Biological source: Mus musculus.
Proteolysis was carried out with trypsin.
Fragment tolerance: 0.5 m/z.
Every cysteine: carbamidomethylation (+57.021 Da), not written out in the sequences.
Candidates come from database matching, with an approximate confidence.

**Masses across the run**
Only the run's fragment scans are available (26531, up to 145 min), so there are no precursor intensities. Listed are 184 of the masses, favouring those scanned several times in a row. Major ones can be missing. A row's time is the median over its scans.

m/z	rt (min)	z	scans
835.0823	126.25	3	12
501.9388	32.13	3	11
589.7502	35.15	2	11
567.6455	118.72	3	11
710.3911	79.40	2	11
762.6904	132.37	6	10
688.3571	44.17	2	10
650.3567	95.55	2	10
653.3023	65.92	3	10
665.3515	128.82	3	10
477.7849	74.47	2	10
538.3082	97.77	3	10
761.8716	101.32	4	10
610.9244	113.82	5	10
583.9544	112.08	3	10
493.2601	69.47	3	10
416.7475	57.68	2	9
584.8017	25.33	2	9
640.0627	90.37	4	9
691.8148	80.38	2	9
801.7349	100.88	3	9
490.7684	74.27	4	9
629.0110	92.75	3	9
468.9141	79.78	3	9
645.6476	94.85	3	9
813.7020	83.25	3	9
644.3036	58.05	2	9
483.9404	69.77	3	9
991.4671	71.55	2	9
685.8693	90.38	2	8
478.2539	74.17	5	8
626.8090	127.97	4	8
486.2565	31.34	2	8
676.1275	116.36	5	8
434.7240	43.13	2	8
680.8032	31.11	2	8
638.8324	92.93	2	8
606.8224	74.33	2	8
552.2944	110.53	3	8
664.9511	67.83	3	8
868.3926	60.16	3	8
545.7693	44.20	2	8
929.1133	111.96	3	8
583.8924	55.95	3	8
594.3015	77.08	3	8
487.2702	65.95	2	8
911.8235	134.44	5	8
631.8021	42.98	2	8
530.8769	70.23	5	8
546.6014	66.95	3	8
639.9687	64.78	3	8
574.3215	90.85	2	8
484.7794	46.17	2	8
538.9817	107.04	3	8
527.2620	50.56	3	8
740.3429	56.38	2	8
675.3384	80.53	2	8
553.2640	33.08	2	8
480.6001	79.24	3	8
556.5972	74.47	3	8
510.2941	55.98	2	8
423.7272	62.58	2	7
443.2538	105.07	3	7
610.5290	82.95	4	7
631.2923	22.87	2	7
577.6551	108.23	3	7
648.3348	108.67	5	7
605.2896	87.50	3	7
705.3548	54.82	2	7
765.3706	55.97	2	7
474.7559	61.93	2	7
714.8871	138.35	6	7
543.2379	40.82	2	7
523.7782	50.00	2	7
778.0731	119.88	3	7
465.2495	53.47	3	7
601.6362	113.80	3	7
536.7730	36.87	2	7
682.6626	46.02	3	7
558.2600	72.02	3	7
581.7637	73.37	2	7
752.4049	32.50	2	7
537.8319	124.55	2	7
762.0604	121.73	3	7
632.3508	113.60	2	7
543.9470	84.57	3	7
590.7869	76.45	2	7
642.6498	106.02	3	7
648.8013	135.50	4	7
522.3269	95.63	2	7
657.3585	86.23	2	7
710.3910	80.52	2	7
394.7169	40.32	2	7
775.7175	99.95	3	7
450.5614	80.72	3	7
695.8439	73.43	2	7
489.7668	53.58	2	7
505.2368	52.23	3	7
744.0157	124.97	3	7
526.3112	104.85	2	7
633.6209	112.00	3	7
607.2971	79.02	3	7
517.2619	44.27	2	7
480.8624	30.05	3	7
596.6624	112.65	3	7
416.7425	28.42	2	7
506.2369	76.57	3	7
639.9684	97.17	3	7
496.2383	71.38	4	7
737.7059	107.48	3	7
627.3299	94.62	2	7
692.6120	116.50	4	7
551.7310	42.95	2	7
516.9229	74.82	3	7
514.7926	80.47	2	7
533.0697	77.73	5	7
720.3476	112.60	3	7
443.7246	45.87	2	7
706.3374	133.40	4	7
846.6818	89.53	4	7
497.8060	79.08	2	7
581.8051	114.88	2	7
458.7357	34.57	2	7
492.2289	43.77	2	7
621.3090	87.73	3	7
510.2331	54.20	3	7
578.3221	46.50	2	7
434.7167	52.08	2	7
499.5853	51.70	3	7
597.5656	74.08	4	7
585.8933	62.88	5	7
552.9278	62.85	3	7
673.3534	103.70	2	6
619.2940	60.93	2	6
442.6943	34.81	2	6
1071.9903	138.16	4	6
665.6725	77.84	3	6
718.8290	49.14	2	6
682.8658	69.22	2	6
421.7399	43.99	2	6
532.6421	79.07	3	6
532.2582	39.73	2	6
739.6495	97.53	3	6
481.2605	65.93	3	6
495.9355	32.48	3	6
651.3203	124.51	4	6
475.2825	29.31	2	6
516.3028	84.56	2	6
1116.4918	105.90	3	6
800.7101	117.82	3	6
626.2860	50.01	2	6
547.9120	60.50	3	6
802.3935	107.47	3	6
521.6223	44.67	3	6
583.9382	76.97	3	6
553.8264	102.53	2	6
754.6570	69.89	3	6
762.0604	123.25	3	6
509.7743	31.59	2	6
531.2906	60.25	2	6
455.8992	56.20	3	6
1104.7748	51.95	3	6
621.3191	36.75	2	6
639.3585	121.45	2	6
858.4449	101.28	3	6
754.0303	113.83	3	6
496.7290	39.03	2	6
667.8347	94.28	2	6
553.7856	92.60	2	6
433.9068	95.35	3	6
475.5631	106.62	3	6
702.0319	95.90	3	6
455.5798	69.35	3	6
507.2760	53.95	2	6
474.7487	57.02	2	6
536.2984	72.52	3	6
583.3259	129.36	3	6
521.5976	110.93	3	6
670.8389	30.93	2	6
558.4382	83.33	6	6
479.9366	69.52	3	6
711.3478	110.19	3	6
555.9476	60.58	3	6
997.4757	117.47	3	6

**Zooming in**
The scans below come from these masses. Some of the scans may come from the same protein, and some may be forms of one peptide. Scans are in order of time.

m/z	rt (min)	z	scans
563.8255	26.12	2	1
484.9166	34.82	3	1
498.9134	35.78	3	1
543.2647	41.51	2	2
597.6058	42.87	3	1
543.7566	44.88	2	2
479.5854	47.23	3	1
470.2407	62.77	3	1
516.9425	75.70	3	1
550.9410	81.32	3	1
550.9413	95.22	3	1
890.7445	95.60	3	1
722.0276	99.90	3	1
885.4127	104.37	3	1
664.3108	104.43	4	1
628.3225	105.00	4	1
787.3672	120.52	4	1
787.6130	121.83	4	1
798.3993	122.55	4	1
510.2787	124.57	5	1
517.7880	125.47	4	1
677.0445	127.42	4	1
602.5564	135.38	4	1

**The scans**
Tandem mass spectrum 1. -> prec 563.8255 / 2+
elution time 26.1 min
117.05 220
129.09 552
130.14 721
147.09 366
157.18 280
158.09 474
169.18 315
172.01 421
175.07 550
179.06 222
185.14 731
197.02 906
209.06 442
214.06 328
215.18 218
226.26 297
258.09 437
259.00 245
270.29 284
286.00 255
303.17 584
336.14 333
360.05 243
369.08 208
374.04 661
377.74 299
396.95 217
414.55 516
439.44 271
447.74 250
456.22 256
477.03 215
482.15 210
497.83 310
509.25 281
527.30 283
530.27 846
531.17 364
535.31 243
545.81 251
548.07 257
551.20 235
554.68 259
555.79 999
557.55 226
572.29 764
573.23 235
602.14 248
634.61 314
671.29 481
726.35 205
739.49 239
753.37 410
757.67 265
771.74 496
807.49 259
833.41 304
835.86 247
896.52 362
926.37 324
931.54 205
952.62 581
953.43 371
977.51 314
Peaks accounted for: 175.07 = y1 +R | 303.17 = y3 +AG | 374.04 = y4 +A | 572.29 = y6 +VV | 671.29 = y7 +V | 336.14 = y7 2+ | 535.31 = y10 2+ +RNQ | 214.06 = b2 +GR | 456.22 = b4 +NQ | 753.37 = b7 +VVV | 952.62 = b10 +AAG | 197.02 = b2-NH3 | 807.49 = b8-NH3 | 554.68 = parent-H2O 2+ | 573.23 = y6 13C | 953.43 = b10 13C
Proposed peptide: GRNQVVVAAGR 99%

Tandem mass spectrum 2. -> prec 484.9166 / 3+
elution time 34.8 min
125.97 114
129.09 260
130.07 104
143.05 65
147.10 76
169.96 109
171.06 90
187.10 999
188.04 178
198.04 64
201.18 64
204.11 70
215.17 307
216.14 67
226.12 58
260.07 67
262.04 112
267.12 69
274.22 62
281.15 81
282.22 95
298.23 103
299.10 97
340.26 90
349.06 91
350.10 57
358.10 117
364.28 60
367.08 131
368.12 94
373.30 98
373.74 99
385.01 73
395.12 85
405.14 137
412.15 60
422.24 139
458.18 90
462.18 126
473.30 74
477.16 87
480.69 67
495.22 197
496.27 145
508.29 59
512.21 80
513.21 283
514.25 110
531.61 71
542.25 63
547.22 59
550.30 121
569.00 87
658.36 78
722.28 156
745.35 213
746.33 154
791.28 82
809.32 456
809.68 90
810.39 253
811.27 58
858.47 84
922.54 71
Peaks accounted for: 147.10 = y1 +K | 204.11 = y2 +G | 422.24 = y4 +AM(+15.99) | 550.30 = y5 +K | 722.28 = y7 +GD | 809.32 = y8 +S | 922.54 = y9 +I | 462.18 = y9 2+ | 512.21 = y10 2+ +T | 569.00 = y11 2+ +I | 395.12 = b8 2+ | 129.09 = y1-H2O | 187.10 = y2-NH3 | 198.04 = b2-H2O | 412.15 = b4-H2O | 513.21 = b5-H2O | 405.14 = y8 2+ or y4-NH3
Proposed peptide: QSTITISGDKAM(+15.99)GK 99%

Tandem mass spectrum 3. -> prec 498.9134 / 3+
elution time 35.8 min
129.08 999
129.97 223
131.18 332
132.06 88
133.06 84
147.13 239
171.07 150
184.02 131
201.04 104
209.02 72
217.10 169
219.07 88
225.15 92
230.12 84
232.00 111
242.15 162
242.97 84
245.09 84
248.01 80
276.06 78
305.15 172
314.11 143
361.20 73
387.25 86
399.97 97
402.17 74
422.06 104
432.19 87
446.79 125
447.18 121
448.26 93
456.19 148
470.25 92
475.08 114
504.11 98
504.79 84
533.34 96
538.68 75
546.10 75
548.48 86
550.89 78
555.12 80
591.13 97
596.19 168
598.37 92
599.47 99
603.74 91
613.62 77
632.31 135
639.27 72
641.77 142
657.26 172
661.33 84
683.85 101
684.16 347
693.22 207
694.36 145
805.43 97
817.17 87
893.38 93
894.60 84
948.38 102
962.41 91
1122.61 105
Peaks accounted for: 147.13 = y1 +K | 305.15 = y3 +SA | 533.34 = y5 +VE | 693.22 = y6 +C | 446.79 = y8 2+ +AK | 504.11 = y9 2+ +D | 1122.61 = y10 +D | 684.16 = y12 2+ +PF | 962.41 = b8 | 596.19 = b10 2+ +VE | 639.27 = b11 2+ +S | 129.08 = y1-H2O | 201.04 = y2-NH3 | 209.02 = b2-NH3 | 470.25 = b4-H2O
Proposed peptide: KPFDDAKCVESAK 99%

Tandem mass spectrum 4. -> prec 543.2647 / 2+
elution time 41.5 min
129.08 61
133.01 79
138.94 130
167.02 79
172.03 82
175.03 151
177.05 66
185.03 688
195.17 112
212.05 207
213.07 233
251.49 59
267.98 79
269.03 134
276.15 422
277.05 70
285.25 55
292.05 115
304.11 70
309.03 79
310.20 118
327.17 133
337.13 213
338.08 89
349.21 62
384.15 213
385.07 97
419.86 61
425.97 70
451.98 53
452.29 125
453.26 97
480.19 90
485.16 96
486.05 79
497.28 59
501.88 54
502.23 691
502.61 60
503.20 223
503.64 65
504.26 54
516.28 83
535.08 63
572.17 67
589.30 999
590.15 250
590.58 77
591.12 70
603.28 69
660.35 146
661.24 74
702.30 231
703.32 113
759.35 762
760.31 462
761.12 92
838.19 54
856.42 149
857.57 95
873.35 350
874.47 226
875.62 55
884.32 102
Peaks accounted for: 175.03 = y1 +R | 276.15 = y2 +T | 502.23 = y4 +PE | 589.30 = y5 +S | 702.30 = y6 +L | 759.35 = y7 +G | 873.35 = y8 +N | 213.07 = b2 +DP | 327.17 = b3 +N | 384.15 = b4 +G | 497.28 = b5 +L | 572.17 = y5-NH3 | 856.42 = y8-NH3 | 309.03 = b3-H2O | 310.20 = b3-NH3 | 480.19 = b5-NH3 | 185.03 = a2 | 590.15 = y5 13C | 703.32 = y6 13C | 760.31 = y7 13C | 857.57 = y8-NH3 13C | 874.47 = y8 13C
Proposed peptide: DPNGLSPETR 99%

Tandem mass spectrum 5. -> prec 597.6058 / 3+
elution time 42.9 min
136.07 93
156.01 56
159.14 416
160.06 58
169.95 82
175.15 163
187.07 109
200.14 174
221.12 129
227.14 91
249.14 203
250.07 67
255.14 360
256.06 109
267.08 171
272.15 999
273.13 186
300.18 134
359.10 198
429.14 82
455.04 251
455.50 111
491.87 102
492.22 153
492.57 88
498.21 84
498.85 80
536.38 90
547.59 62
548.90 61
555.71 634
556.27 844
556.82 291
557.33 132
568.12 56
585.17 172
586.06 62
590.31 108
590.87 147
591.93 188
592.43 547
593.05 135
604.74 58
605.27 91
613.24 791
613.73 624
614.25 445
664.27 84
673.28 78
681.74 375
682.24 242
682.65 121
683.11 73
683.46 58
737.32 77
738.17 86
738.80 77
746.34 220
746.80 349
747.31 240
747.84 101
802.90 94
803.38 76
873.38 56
Peaks accounted for: 175.15 = y1 +R | 359.10 = y3 +PS | 555.71 = y9 2+ | 613.24 = y10 2+ +N(+0.98) | 681.74 = y11 2+ +H | 455.04 = y11 3+ | 746.80 = y12 2+ +E | 802.90 = y13 2+ +I | 300.18 = b2 +WI | 429.14 = b3 +E | 737.32 = y12-H2O 2+ | 664.27 = b5-NH3 | 272.15 = a2 | 498.21 = y12 3+ or y4-NH3 | 738.17 = b6 or y12-NH3 2+ | 591.93 = parent-H2O 3+ | 136.07 = imm. Y | 159.14 = imm. W
Proposed peptide: WIEHN(+0.98)GYCQSRPSR 75% or WIEHNGYCQ(+0.98)SRPSR 20%

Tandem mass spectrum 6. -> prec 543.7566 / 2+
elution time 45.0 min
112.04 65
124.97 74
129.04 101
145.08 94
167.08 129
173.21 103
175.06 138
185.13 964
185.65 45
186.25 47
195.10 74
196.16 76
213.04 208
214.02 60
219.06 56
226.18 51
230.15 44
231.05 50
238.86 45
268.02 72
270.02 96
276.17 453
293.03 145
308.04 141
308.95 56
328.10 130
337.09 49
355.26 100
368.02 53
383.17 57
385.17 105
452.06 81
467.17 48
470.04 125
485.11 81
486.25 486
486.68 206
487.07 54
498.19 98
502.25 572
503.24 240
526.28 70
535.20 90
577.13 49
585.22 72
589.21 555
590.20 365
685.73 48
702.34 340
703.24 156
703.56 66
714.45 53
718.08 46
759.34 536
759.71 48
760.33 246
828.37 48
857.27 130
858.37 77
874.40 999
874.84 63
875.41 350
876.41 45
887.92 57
Relative to scan 4, this peptide measures about 0.98 Da heavier. The peaks in common include scan 4's b2, y1, y2, y4, y5, y6 and y7.
Peaks accounted for: 175.06 = y1 +R | 276.17 = y2 +T | 502.25 = y4 +PE | 589.21 = y5 +S | 702.34 = y6 +L | 759.34 = y7 +G | 874.40 = y8 +N(+0.98) | 486.25 = y9 2+ +P | 213.04 = b2 +DP | 328.10 = b3 +N(+0.98) | 385.17 = b4 +G | 498.19 = b5 +L | 585.22 = b6 +S | 485.11 = y4-NH3 | 195.10 = b2-H2O | 368.02 = b4-NH3 | 185.13 = a2 | 503.24 = y4 13C | 703.24 = y6 13C
Proposed peptide: DPN(+0.98)GLSPETR 99%

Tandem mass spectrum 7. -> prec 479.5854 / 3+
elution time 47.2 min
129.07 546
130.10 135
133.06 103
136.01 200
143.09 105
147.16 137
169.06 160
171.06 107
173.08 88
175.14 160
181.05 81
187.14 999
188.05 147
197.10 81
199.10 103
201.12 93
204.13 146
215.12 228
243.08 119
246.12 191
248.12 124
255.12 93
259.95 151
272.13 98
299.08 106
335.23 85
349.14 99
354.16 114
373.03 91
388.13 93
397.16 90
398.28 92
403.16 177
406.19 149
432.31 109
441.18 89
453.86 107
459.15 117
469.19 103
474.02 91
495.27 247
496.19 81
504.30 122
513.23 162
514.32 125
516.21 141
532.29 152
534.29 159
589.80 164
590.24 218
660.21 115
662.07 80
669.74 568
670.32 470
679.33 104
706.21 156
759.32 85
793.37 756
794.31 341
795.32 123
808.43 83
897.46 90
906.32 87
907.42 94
Compared with scan 2, this peptide measures about 15.99 Da lighter. Shared peaks include that scan's y1 and y2. Moved by the same mass, divided by the ion's charge: that scan's y4 to 406.19, y5 to 534.29, y8 to 793.37, y9 2+ to 453.86, y10 2+ to 504.30.
Peaks accounted for: 147.16 = y1 +K | 204.13 = y2 +G | 335.23 = y3 +M | 406.19 = y4 +A | 534.29 = y5 +K | 354.16 = y7 2+ +GD | 793.37 = y8 +S | 397.16 = y8 2+ | 453.86 = y9 2+ +I | 504.30 = y10 2+ +T | 129.07 = y1-H2O | 199.10 = b2-NH3 | 299.08 = b3-H2O | 513.23 = b5-H2O | 516.21 = b10 2+ or y5-H2O | 794.31 = y8 13C
Proposed peptide: QSTITISGDKAMGK 99%

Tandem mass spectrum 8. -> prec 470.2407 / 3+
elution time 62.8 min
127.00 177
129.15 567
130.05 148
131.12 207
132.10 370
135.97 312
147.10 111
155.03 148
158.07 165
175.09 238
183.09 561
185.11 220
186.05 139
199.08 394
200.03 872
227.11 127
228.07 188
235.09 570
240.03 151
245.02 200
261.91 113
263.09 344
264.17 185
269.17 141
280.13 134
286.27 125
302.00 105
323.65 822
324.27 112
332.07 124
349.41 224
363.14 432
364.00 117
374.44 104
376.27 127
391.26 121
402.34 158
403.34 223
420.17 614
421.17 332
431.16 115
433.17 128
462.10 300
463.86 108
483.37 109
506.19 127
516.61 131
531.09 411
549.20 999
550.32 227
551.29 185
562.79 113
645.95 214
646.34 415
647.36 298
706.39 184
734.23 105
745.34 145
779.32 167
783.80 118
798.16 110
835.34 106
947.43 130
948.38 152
Peaks accounted for: 175.09 = y1 +R | 420.17 = y4 +ASS | 549.20 = y5 +E | 646.34 = y6 +P | 323.65 = y6 2+ | 947.43 = y9 +LTS | 200.03 = b2 +AQ | 363.14 = b3 +Y | 462.10 = b4 +V | 431.16 = b8 2+ | 531.09 = b10 2+ +EA | 158.07 = y1-NH3 | 332.07 = y3-NH3 | 745.34 = b7-H2O | 135.97 = imm. Y | 364.00 = b3 13C | 550.32 = y5 13C
Proposed peptide: AQYVLTSPEASSR 99%

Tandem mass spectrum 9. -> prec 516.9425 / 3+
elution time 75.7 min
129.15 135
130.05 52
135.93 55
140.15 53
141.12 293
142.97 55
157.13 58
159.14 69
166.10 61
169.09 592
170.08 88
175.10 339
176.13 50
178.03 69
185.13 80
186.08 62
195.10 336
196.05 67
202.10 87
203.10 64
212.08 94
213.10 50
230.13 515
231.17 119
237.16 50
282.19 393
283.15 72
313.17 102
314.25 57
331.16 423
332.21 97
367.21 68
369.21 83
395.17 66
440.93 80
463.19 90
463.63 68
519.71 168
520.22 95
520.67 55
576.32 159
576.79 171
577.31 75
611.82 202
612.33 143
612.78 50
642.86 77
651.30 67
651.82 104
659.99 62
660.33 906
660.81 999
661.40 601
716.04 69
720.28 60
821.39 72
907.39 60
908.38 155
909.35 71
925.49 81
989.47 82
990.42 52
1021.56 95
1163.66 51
Peaks accounted for: 175.10 = y1 +R | 331.16 = y2 +R | 166.10 = y2 2+ | 369.21 = y6 2+ | 925.49 = y8 +ST | 463.19 = y8 2+ | 519.71 = y9 2+ +L | 576.79 = y10 2+ +L | 611.82 = y11 2+ +A | 660.81 = y12 2+ +P | 440.93 = y12 3+ | 230.13 = b2 +TQ | 157.13 = y1-H2O | 313.17 = y2-H2O | 720.28 = y6-NH3 | 821.39 = y7-NH3 | 907.39 = y8-H2O | 908.38 = y8-NH3 | 1021.56 = y9-NH3 | 212.08 = b2-H2O | 202.10 = a2 | 651.82 = y12-NH3 2+ or y12-H2O 2+ | 909.35 = y8-NH3 13C
Proposed peptide: TQPALLSTFSGDRR 99%

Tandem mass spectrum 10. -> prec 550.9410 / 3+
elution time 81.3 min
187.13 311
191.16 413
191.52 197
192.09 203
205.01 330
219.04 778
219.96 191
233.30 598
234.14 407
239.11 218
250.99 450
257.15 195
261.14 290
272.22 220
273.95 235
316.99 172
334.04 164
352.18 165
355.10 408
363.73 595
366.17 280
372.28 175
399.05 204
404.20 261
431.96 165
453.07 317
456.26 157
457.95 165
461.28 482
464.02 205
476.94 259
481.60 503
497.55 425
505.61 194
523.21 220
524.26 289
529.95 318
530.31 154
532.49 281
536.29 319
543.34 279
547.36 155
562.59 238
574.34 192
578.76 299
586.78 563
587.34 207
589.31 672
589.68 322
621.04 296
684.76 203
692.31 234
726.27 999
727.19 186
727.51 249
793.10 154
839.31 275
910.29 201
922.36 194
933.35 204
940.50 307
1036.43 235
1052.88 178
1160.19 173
Peaks accounted for: 404.20 = y4 | 461.28 = y5 +G | 589.31 = y6 +Q | 726.27 = y7 +H | 363.73 = y7 2+ | 839.31 = y8 +L | 940.50 = y9 +T | 536.29 = y10 2+ +M | 586.78 = y11 2+ +T | 219.04 = b2 +M(+15.99)A | 366.17 = b3 +F | 191.16 = a2 | 727.19 = y7 13C
Proposed peptide: M(+15.99)AFLTMTLHQGGATR 99%

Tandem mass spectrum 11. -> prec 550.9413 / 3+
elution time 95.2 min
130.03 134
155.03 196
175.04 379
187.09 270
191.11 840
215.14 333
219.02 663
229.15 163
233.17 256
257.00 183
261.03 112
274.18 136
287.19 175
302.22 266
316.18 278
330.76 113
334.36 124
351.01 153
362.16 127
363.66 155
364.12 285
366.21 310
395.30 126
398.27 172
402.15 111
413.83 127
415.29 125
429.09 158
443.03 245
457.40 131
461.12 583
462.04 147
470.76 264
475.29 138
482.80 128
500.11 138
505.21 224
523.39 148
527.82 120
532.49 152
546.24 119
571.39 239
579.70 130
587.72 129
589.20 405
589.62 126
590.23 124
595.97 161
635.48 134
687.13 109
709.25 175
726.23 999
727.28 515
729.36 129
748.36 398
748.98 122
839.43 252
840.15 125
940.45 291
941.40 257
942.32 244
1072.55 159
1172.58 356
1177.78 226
Same precursor as scan 10, but 14 min later. Recurring here: scan 10's b2, b3, y5, y6, y7, y7 2+, y8 and y9.
Peaks accounted for: 175.04 = y1 +R | 461.12 = y5 | 589.20 = y6 +Q | 726.23 = y7 +H | 364.12 = y7 2+ | 839.43 = y8 +L | 940.45 = y9 +T | 470.76 = y9 2+ | 1172.58 = y11 +TM | 219.02 = b2 +M(+15.99)A | 366.21 = b3 +F | 595.97 = b10 2+ | 191.11 = a2 | 462.04 = y5 13C | 727.28 = y7 13C
Proposed peptide: M(+15.99)AFLTMTLHQGGATR 99%

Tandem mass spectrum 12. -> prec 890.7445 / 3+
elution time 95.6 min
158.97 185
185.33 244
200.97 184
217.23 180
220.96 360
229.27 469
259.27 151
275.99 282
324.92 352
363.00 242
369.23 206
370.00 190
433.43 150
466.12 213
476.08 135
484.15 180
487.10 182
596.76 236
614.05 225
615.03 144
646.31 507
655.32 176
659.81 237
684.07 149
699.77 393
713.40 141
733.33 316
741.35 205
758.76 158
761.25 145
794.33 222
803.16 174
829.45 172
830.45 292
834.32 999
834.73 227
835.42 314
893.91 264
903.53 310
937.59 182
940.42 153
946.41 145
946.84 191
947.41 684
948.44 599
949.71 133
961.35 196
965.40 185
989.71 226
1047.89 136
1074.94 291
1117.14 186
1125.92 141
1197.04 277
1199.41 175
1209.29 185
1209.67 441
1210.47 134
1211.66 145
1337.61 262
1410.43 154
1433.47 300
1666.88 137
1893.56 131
Peaks accounted for: 646.31 = y6 | 733.33 = y7 +S | 834.32 = y8 +T | 947.41 = y9 +L | 1209.67 = y11 +YV | 1337.61 = y12 +Q | 946.84 = y17 2+ | 1074.94 = y19 2+ +PC | 1199.41 = y21 2+ +M(+15.99)T | 937.59 = y17-H2O 2+ | 761.25 = b6-H2O | 1125.92 = b19 2+ or y20 2+ | 158.97 = imm. W | 1210.47 = y11 13C
Proposed peptide: SWM(+15.99)TPCPEEKAQYVLTSPEASSR 90%

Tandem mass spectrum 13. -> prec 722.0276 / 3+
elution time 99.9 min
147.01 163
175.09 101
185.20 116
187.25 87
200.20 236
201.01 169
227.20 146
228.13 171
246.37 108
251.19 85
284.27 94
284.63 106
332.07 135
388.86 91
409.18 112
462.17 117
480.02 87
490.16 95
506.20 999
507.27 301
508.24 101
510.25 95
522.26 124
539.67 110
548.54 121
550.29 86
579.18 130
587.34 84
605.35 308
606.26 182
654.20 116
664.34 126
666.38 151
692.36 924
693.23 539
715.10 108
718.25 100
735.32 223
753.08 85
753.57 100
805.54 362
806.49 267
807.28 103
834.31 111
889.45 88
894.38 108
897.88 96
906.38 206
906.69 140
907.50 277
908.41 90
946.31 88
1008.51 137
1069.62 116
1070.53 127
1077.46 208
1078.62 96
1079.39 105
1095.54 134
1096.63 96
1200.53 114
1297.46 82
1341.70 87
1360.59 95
Peaks accounted for: 175.09 = y1 +R | 409.18 = y3 +YA | 506.20 = y4 +P | 605.35 = y5 +V | 692.36 = y6 +S | 805.54 = y7 +L | 906.38 = y8 +T | 1069.62 = y9 +Y | 228.13 = b2 +NL | 666.38 = b6 | 1008.51 = b10 | 1095.54 = b11 +S | 548.54 = b11 2+ | 587.34 = y5-H2O | 889.45 = y8-NH3 | 462.17 = b4-H2O | 735.32 = b7-H2O | 1077.46 = b11-H2O | 200.20 = a2 | 579.18 = b5 or y10 2+ | 507.27 = y4 13C | 693.23 = y6 13C | 1078.62 = b11-H2O 13C | 1096.63 = b11 13C
Proposed peptide: NLN(+0.98)HVSSPSASYTLSVPYAR 80% or N(+0.98)LNHVSSPSASYTLSVPYAR 15%

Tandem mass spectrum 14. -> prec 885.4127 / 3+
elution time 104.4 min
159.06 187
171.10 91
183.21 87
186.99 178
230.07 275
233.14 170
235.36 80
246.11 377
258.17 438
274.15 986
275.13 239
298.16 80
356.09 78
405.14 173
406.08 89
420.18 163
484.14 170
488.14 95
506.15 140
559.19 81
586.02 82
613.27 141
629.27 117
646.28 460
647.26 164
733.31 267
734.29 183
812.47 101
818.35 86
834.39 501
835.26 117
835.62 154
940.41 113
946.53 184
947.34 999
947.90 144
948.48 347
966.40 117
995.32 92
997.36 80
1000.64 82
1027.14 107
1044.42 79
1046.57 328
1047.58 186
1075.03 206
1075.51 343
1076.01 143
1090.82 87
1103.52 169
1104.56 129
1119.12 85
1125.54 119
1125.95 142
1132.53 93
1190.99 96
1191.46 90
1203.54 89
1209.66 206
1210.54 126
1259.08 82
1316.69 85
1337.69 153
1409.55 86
Against scan 12, this peptide measures about 16.00 Da lighter. The peaks in common include that scan's y6, y7, y8, y9, y11, y12 and y17 2+. Moved by the same mass, divided by the ion's charge: that scan's y21 2+ to 1190.99.
Peaks accounted for: 420.18 = y4 | 646.28 = y6 +PE | 733.31 = y7 +S | 834.39 = y8 +T | 947.34 = y9 +L | 1046.57 = y10 +V | 1209.66 = y11 +Y | 1337.69 = y12 +Q | 946.53 = y17 2+ | 1075.51 = y19 2+ +PC | 1125.95 = y20 2+ +T | 1190.99 = y21 2+ +M | 274.15 = b2 +SW | 405.14 = b3 +M | 506.15 = b4 +T | 629.27 = y6-NH3 | 488.14 = b4-H2O | 1044.42 = b18-H2O 2+ | 246.11 = a2 | 159.06 = imm. W | 647.26 = y6 13C | 835.26 = y8 13C | 1047.58 = y10 13C | 1210.54 = y11 13C
Proposed peptide: SWMTPCPEEKAQYVLTSPEASSR 99%

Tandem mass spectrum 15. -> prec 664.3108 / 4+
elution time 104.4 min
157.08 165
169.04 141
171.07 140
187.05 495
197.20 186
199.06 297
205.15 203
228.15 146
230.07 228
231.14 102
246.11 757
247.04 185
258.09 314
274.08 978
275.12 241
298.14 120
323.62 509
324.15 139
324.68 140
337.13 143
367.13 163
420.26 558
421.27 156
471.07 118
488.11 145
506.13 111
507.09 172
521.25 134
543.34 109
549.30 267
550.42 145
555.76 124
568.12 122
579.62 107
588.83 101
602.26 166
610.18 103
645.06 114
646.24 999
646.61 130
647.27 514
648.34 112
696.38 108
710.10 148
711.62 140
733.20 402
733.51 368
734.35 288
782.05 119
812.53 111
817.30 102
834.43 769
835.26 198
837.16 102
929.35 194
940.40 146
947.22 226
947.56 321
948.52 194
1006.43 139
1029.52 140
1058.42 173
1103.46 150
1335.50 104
Same neutral mass as scan 14, at another charge and at about the same time. The peaks in common include scan 14's b2, b4, y4, y6, y7, y8 and y9.
Peaks accounted for: 420.26 = y4 | 549.30 = y5 +E | 646.24 = y6 +P | 323.62 = y6 2+ | 733.20 = y7 +S | 834.43 = y8 +T | 947.56 = y9 +L | 274.08 = b2 +SW | 506.13 = b4 +MT | 157.08 = y1-H2O | 1029.52 = y10-NH3 | 246.11 = a2 | 421.27 = y4 13C | 835.26 = y8 13C | 948.52 = y9 13C
Proposed peptide: SWMTPCPEEKAQYVLTSPEASSR 90%

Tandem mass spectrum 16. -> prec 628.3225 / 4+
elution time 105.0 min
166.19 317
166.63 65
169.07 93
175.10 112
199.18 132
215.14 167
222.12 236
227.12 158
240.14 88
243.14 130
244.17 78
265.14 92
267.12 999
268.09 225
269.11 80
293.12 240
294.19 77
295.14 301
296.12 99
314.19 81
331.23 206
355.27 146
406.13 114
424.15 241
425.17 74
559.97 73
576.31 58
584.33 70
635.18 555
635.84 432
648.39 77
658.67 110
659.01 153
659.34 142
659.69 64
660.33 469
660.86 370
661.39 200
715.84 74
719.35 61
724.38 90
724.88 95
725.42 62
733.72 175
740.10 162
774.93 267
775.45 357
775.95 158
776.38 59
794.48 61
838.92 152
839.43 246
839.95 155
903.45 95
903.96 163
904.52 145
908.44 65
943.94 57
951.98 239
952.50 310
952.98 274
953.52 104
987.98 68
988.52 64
Relative to scan 9, the neutral mass is about 961.46 Da heavier. The peaks in common include scan 9's y1, y2, y2 2+, y10 2+ and y12 2+.
Peaks accounted for: 175.10 = y1 +R | 331.23 = y2 +R | 166.19 = y2 2+ | 576.31 = y10 2+ | 660.33 = y12 2+ +PA | 724.88 = y13 2+ +Q | 774.93 = y14 2+ +T | 839.43 = y15 2+ +K | 559.97 = y15 3+ | 903.96 = y16 2+ +E | 952.50 = y17 2+ +P | 635.18 = y17 3+ | 659.01 = y18 3+ +A | 295.14 = b2 +MY | 424.15 = b3 +E | 314.19 = y2-NH3 | 719.35 = y6-H2O | 908.44 = y8-NH3 | 406.13 = b3-H2O | 635.84 = b11-H2O 2+ | 267.12 = a2 | 425.17 = b3 13C
Proposed peptide: MYELAPEKTQPALLSTFSGDRR 99%

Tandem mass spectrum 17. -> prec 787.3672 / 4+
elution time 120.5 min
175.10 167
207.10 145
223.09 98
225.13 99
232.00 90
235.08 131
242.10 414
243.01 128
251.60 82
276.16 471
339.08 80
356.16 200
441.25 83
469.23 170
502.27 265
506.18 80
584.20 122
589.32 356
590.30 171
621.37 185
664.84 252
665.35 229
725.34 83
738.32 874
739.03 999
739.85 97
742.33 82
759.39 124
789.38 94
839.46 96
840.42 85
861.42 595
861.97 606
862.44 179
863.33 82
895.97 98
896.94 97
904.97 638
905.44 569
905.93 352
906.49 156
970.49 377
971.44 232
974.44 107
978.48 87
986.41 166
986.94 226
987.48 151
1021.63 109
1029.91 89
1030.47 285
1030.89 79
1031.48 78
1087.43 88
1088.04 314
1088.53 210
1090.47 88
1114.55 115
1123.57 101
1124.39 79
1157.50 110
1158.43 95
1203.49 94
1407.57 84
Against scan 4, this peptide measures about 2060.92 Da heavier. Recurring here: scan 4's y1, y2, y4, y5 and y7.
Peaks accounted for: 175.10 = y1 +R | 276.16 = y2 +T | 502.27 = y4 +PE | 251.60 = y4 2+ | 589.32 = y5 +S | 759.39 = y7 +GL | 970.49 = y9 +PN | 621.37 = y11 2+ +RD | 664.84 = y12 2+ +S | 738.32 = y13 2+ +F | 861.42 = y15 2+ +FV | 904.97 = y16 2+ +S | 986.94 = y17 2+ +Y | 1030.47 = y18 2+ +S | 1087.43 = y19 2+ +D | 1203.49 = y21 2+ +CA | 242.10 = b2 +LQ | 356.16 = b3 +N | 469.23 = b4 +L | 584.20 = b5 +D | 742.33 = b7 +GT | 1088.53 = b10 +CAD | 895.97 = y16-H2O 2+ | 225.13 = b2-NH3 | 339.08 = b3-NH3 | 1157.50 = b11-H2O | 1407.57 = b13-H2O | 441.25 = a4 | 725.34 = b7-NH3 or y19 3+ | 590.30 = y5 13C | 971.44 = y9 13C
Proposed peptide: LQNLDGTCADSYSFVFSRDPNGLSPETR 99%

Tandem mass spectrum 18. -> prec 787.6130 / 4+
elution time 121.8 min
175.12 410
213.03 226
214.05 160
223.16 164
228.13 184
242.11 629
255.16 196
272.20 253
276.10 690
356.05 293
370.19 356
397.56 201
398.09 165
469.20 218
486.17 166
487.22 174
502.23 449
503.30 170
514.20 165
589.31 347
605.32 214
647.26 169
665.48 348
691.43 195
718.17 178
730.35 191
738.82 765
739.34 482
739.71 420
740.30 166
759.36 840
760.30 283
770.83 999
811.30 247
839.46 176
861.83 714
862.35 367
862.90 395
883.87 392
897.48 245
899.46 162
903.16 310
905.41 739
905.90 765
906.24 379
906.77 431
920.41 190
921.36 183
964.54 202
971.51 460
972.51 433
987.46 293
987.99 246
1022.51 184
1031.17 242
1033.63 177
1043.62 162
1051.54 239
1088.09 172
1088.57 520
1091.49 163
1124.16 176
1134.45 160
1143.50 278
Relative to scan 17, this peptide measures about 0.98 Da heavier. Recurring here: scan 17's b3, b4, y1, y2, y4, y5, y7 and y15 2+.
Peaks accounted for: 175.12 = y1 +R | 276.10 = y2 +T | 502.23 = y4 +PE | 589.31 = y5 +S | 759.36 = y7 +GL | 971.51 = y9 +PN(+0.98) | 486.17 = y9 2+ | 665.48 = y12 2+ +SRD | 738.82 = y13 2+ +F | 861.83 = y15 2+ +FV | 905.90 = y16 2+ +S | 987.46 = y17 2+ +Y | 1088.09 = y19 2+ +DS | 242.11 = b2 +LQ | 356.05 = b3 +N | 469.20 = b4 +L | 503.30 = y4 13C | 760.30 = y7 13C
Proposed peptide: LQNLDGTCADSYSFVFSRDPN(+0.98)GLSPETR 95%

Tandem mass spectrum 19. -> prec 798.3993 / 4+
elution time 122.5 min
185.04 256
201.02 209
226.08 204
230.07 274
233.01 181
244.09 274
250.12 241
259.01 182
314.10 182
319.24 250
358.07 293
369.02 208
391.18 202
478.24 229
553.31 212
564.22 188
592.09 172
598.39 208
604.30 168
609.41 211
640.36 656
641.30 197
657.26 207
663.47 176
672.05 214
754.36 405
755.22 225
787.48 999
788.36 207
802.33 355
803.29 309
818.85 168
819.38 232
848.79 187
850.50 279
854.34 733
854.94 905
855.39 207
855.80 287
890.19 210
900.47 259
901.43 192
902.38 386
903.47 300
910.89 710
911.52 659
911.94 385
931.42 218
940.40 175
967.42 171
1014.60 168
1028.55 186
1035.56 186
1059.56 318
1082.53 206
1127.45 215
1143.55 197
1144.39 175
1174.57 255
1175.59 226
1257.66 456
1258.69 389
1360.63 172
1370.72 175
Peaks accounted for: 319.24 = y3 +TAK | 802.33 = y8 | 1059.56 = y10 +EK | 1174.57 = y11 +D | 1360.63 = y13 +SV | 754.36 = y14 2+ +F | 819.38 = y15 2+ +E | 854.34 = y16 2+ +A | 910.89 = y17 2+ +I | 967.42 = y18 2+ +I | 244.09 = b2 +KD | 640.36 = b6 | 787.48 = b7 +F | 900.47 = b8 +L | 1028.55 = b9 +Q | 1143.55 = b10 +D | 1257.66 = b11 +N | 1370.72 = b12 +I | 226.08 = b2-H2O | 641.30 = b6 13C | 788.36 = b7 13C | 901.43 = b8 13C | 1144.39 = b10 13C | 1175.59 = y11 13C | 1258.69 = b11 13C
Proposed peptide: KDPEGLFLQDNIIAEFSVDEKGHMSATAK 99%

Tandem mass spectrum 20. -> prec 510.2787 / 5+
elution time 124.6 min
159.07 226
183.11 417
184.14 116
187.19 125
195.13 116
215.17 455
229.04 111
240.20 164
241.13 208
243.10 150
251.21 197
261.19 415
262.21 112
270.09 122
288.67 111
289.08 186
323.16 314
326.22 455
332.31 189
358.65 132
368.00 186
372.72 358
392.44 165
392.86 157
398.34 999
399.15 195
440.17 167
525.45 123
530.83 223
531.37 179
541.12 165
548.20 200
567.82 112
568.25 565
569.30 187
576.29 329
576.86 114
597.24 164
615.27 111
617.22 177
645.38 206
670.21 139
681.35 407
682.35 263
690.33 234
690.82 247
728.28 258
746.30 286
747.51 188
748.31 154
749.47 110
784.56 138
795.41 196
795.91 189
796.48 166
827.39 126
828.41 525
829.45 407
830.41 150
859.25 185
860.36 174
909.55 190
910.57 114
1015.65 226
Peaks accounted for: 261.19 = y3 +GGK | 398.34 = y4 +H | 568.25 = y6 +GI | 681.35 = y7 +L | 828.41 = y8 +F | 576.29 = y11 2+ +HSV | 795.41 = y15 2+ | 243.10 = b2 +LE | 728.28 = b6 | 215.17 = a2 | 399.15 = y4 13C | 569.30 = y6 13C
Proposed peptide: LEEKIDMVPIDLHSVFLGIHGGK 99%

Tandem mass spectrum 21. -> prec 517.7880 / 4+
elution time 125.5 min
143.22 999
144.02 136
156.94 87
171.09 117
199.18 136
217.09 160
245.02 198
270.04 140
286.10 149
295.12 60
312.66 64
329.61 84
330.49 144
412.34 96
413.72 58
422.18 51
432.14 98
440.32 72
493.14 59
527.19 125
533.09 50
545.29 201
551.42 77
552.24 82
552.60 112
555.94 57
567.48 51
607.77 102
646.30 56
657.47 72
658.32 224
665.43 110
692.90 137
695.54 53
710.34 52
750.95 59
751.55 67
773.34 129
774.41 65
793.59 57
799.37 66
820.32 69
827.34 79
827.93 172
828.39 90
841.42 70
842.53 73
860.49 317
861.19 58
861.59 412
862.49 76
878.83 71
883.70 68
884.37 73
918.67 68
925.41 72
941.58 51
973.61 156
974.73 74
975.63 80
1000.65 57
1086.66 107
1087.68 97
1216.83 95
Peaks accounted for: 432.14 = y3 +REK | 217.09 = y3 2+ | 545.29 = y4 +I | 658.32 = y5 +I | 329.61 = y5 2+ | 773.34 = y6 +D | 860.49 = y7 +S | 973.61 = y8 +I | 1086.66 = y9 +L | 607.77 = y10 2+ +K | 692.90 = y12 2+ +GL | 827.93 = y15 2+ +GPD | 171.09 = b2 +GI | 286.10 = b3 +D | 842.53 = y7-H2O | 143.22 = a2 | 552.24 = y15 3+ or b6-NH3 | 774.41 = y6 13C | 974.73 = y8 13C
Proposed peptide: GIDEGPDGLKLISDIIREK 99%

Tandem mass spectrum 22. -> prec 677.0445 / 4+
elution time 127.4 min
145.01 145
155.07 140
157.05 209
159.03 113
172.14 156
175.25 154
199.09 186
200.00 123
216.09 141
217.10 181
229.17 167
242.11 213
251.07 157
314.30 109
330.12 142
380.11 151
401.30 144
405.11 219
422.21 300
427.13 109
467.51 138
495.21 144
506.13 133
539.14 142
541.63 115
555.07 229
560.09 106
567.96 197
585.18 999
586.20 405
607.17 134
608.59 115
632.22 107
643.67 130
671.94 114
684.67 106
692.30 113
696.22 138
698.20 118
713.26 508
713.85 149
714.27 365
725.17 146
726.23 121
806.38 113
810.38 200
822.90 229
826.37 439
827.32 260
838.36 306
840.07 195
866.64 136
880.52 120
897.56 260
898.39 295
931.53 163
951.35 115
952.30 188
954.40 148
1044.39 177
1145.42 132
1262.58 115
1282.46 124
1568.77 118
Peaks accounted for: 175.25 = y1 +R | 422.21 = y3 +SC | 585.18 = y4 +Y | 713.26 = y5 +Q | 826.37 = y6 +L | 897.56 = y7 +A | 1044.39 = y8 +F | 1145.42 = y9 +T | 172.14 = b2 +GN | 539.14 = b5 +DDH | 725.17 = b6 +W | 838.36 = b7 +I | 951.35 = b8 +I | 1282.46 = b11 +DTD | 157.05 = y1-H2O | 405.11 = y3-NH3 | 696.22 = y5-NH3 | 155.07 = b2-NH3 | 931.53 = b16-H2O 2+ | 810.38 = a7 | 159.03 = imm. W | 586.20 = y4 13C | 827.32 = y6 13C
Proposed peptide: GNDDHWIIDTDYDTFALQYSCR 99%

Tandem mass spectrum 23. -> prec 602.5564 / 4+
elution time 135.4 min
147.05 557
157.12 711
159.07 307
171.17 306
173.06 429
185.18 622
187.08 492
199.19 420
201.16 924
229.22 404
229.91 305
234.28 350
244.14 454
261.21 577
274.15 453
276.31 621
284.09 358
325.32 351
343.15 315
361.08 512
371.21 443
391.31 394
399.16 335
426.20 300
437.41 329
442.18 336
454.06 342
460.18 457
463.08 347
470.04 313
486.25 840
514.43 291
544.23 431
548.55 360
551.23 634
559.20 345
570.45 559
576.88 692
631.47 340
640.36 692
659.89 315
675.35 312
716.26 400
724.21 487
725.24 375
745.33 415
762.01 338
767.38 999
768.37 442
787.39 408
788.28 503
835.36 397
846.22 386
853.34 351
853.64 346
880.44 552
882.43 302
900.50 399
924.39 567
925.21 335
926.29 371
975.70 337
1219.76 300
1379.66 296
Compared with scan 19, this peptide measures about 783.37 Da lighter. Shared peaks include scan 19's b2, b6, b7 and b8. Moved by the same mass: scan 19's y10 to 276.31 (y2 here), y11 to 391.31 (y3 here).
Peaks accounted for: 147.05 = y1 +K | 276.31 = y2 +E | 391.31 = y3 +D | 724.21 = y6 +FSV | 853.34 = y7 +E | 924.39 = y8 +A | 1379.66 = y12 | 244.14 = b2 +KD | 171.17 = b3 2+ +P | 470.04 = b4 +E | 640.36 = b6 +GL | 787.39 = b7 +F | 900.50 = b8 +L | 514.43 = b9 2+ +Q | 925.21 = y8 13C
Proposed peptide: KDPEGLFLQDNIIAEFSVDEK 99%

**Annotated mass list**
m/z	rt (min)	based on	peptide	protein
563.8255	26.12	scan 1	GRNQVVVAAGR	Gpld1
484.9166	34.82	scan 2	QSTITISGDKAM(+15.99)GK	Gpld1
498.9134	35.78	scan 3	KPFDDAKCVESAK	Gsta3
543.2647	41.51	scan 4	DPNGLSPETR	Rbp4
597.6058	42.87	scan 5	WIEHN(+0.98)GYCQSRPSR (site uncertain)	Rbp4
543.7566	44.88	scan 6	DPN(+0.98)GLSPETR	Rbp4
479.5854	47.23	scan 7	QSTITISGDKAMGK	Gpld1
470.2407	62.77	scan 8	AQYVLTSPEASSR	Gpld1
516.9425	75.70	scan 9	TQPALLSTFSGDRR	Gpld1
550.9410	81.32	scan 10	M(+15.99)AFLTMTLHQGGATR	Gpld1
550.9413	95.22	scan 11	M(+15.99)AFLTMTLHQGGATR	Gpld1
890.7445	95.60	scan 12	SWM(+15.99)TPCPEEKAQYVLTSPEASSR	Gpld1
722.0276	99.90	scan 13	NLN(+0.98)HVSSPSASYTLSVPYAR (site uncertain)	Gpld1
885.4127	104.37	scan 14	SWMTPCPEEKAQYVLTSPEASSR	Gpld1
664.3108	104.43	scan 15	SWMTPCPEEKAQYVLTSPEASSR	Gpld1
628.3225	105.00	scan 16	MYELAPEKTQPALLSTFSGDRR	Gpld1
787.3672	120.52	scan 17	LQNLDGTCADSYSFVFSRDPNGLSPETR	Rbp4
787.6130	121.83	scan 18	LQNLDGTCADSYSFVFSRDPN(+0.98)GLSPETR	Rbp4
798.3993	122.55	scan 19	KDPEGLFLQDNIIAEFSVDEKGHMSATAK	Rbp4
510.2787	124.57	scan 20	LEEKIDMVPIDLHSVFLGIHGGK	Il1rn
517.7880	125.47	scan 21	GIDEGPDGLKLISDIIREK	Gpd1l
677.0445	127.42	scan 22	GNDDHWIIDTDYDTFALQYSCR	Rbp4
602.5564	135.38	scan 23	KDPEGLFLQDNIIAEFSVDEK	Rbp4

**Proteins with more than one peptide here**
- Scans 1, 2, 7, 8, 9, 10, 11, 12, 13, 14, 15 and 16: 8 peptides of Phosphatidylinositol-glycan-specific phospholipase D (Gpld1, O70362). These scans cover residues 358-377, 629-642, 675-711, 774-796 and 808-818 of its 837 residues.
- Scans 4, 5, 6, 17, 18, 19, 22 and 23: 6 peptides of Retinol-binding protein 4 (Rbp4, Q00724). These scans cover residues 48-76, 118-167 and 185-198 of its 201 residues.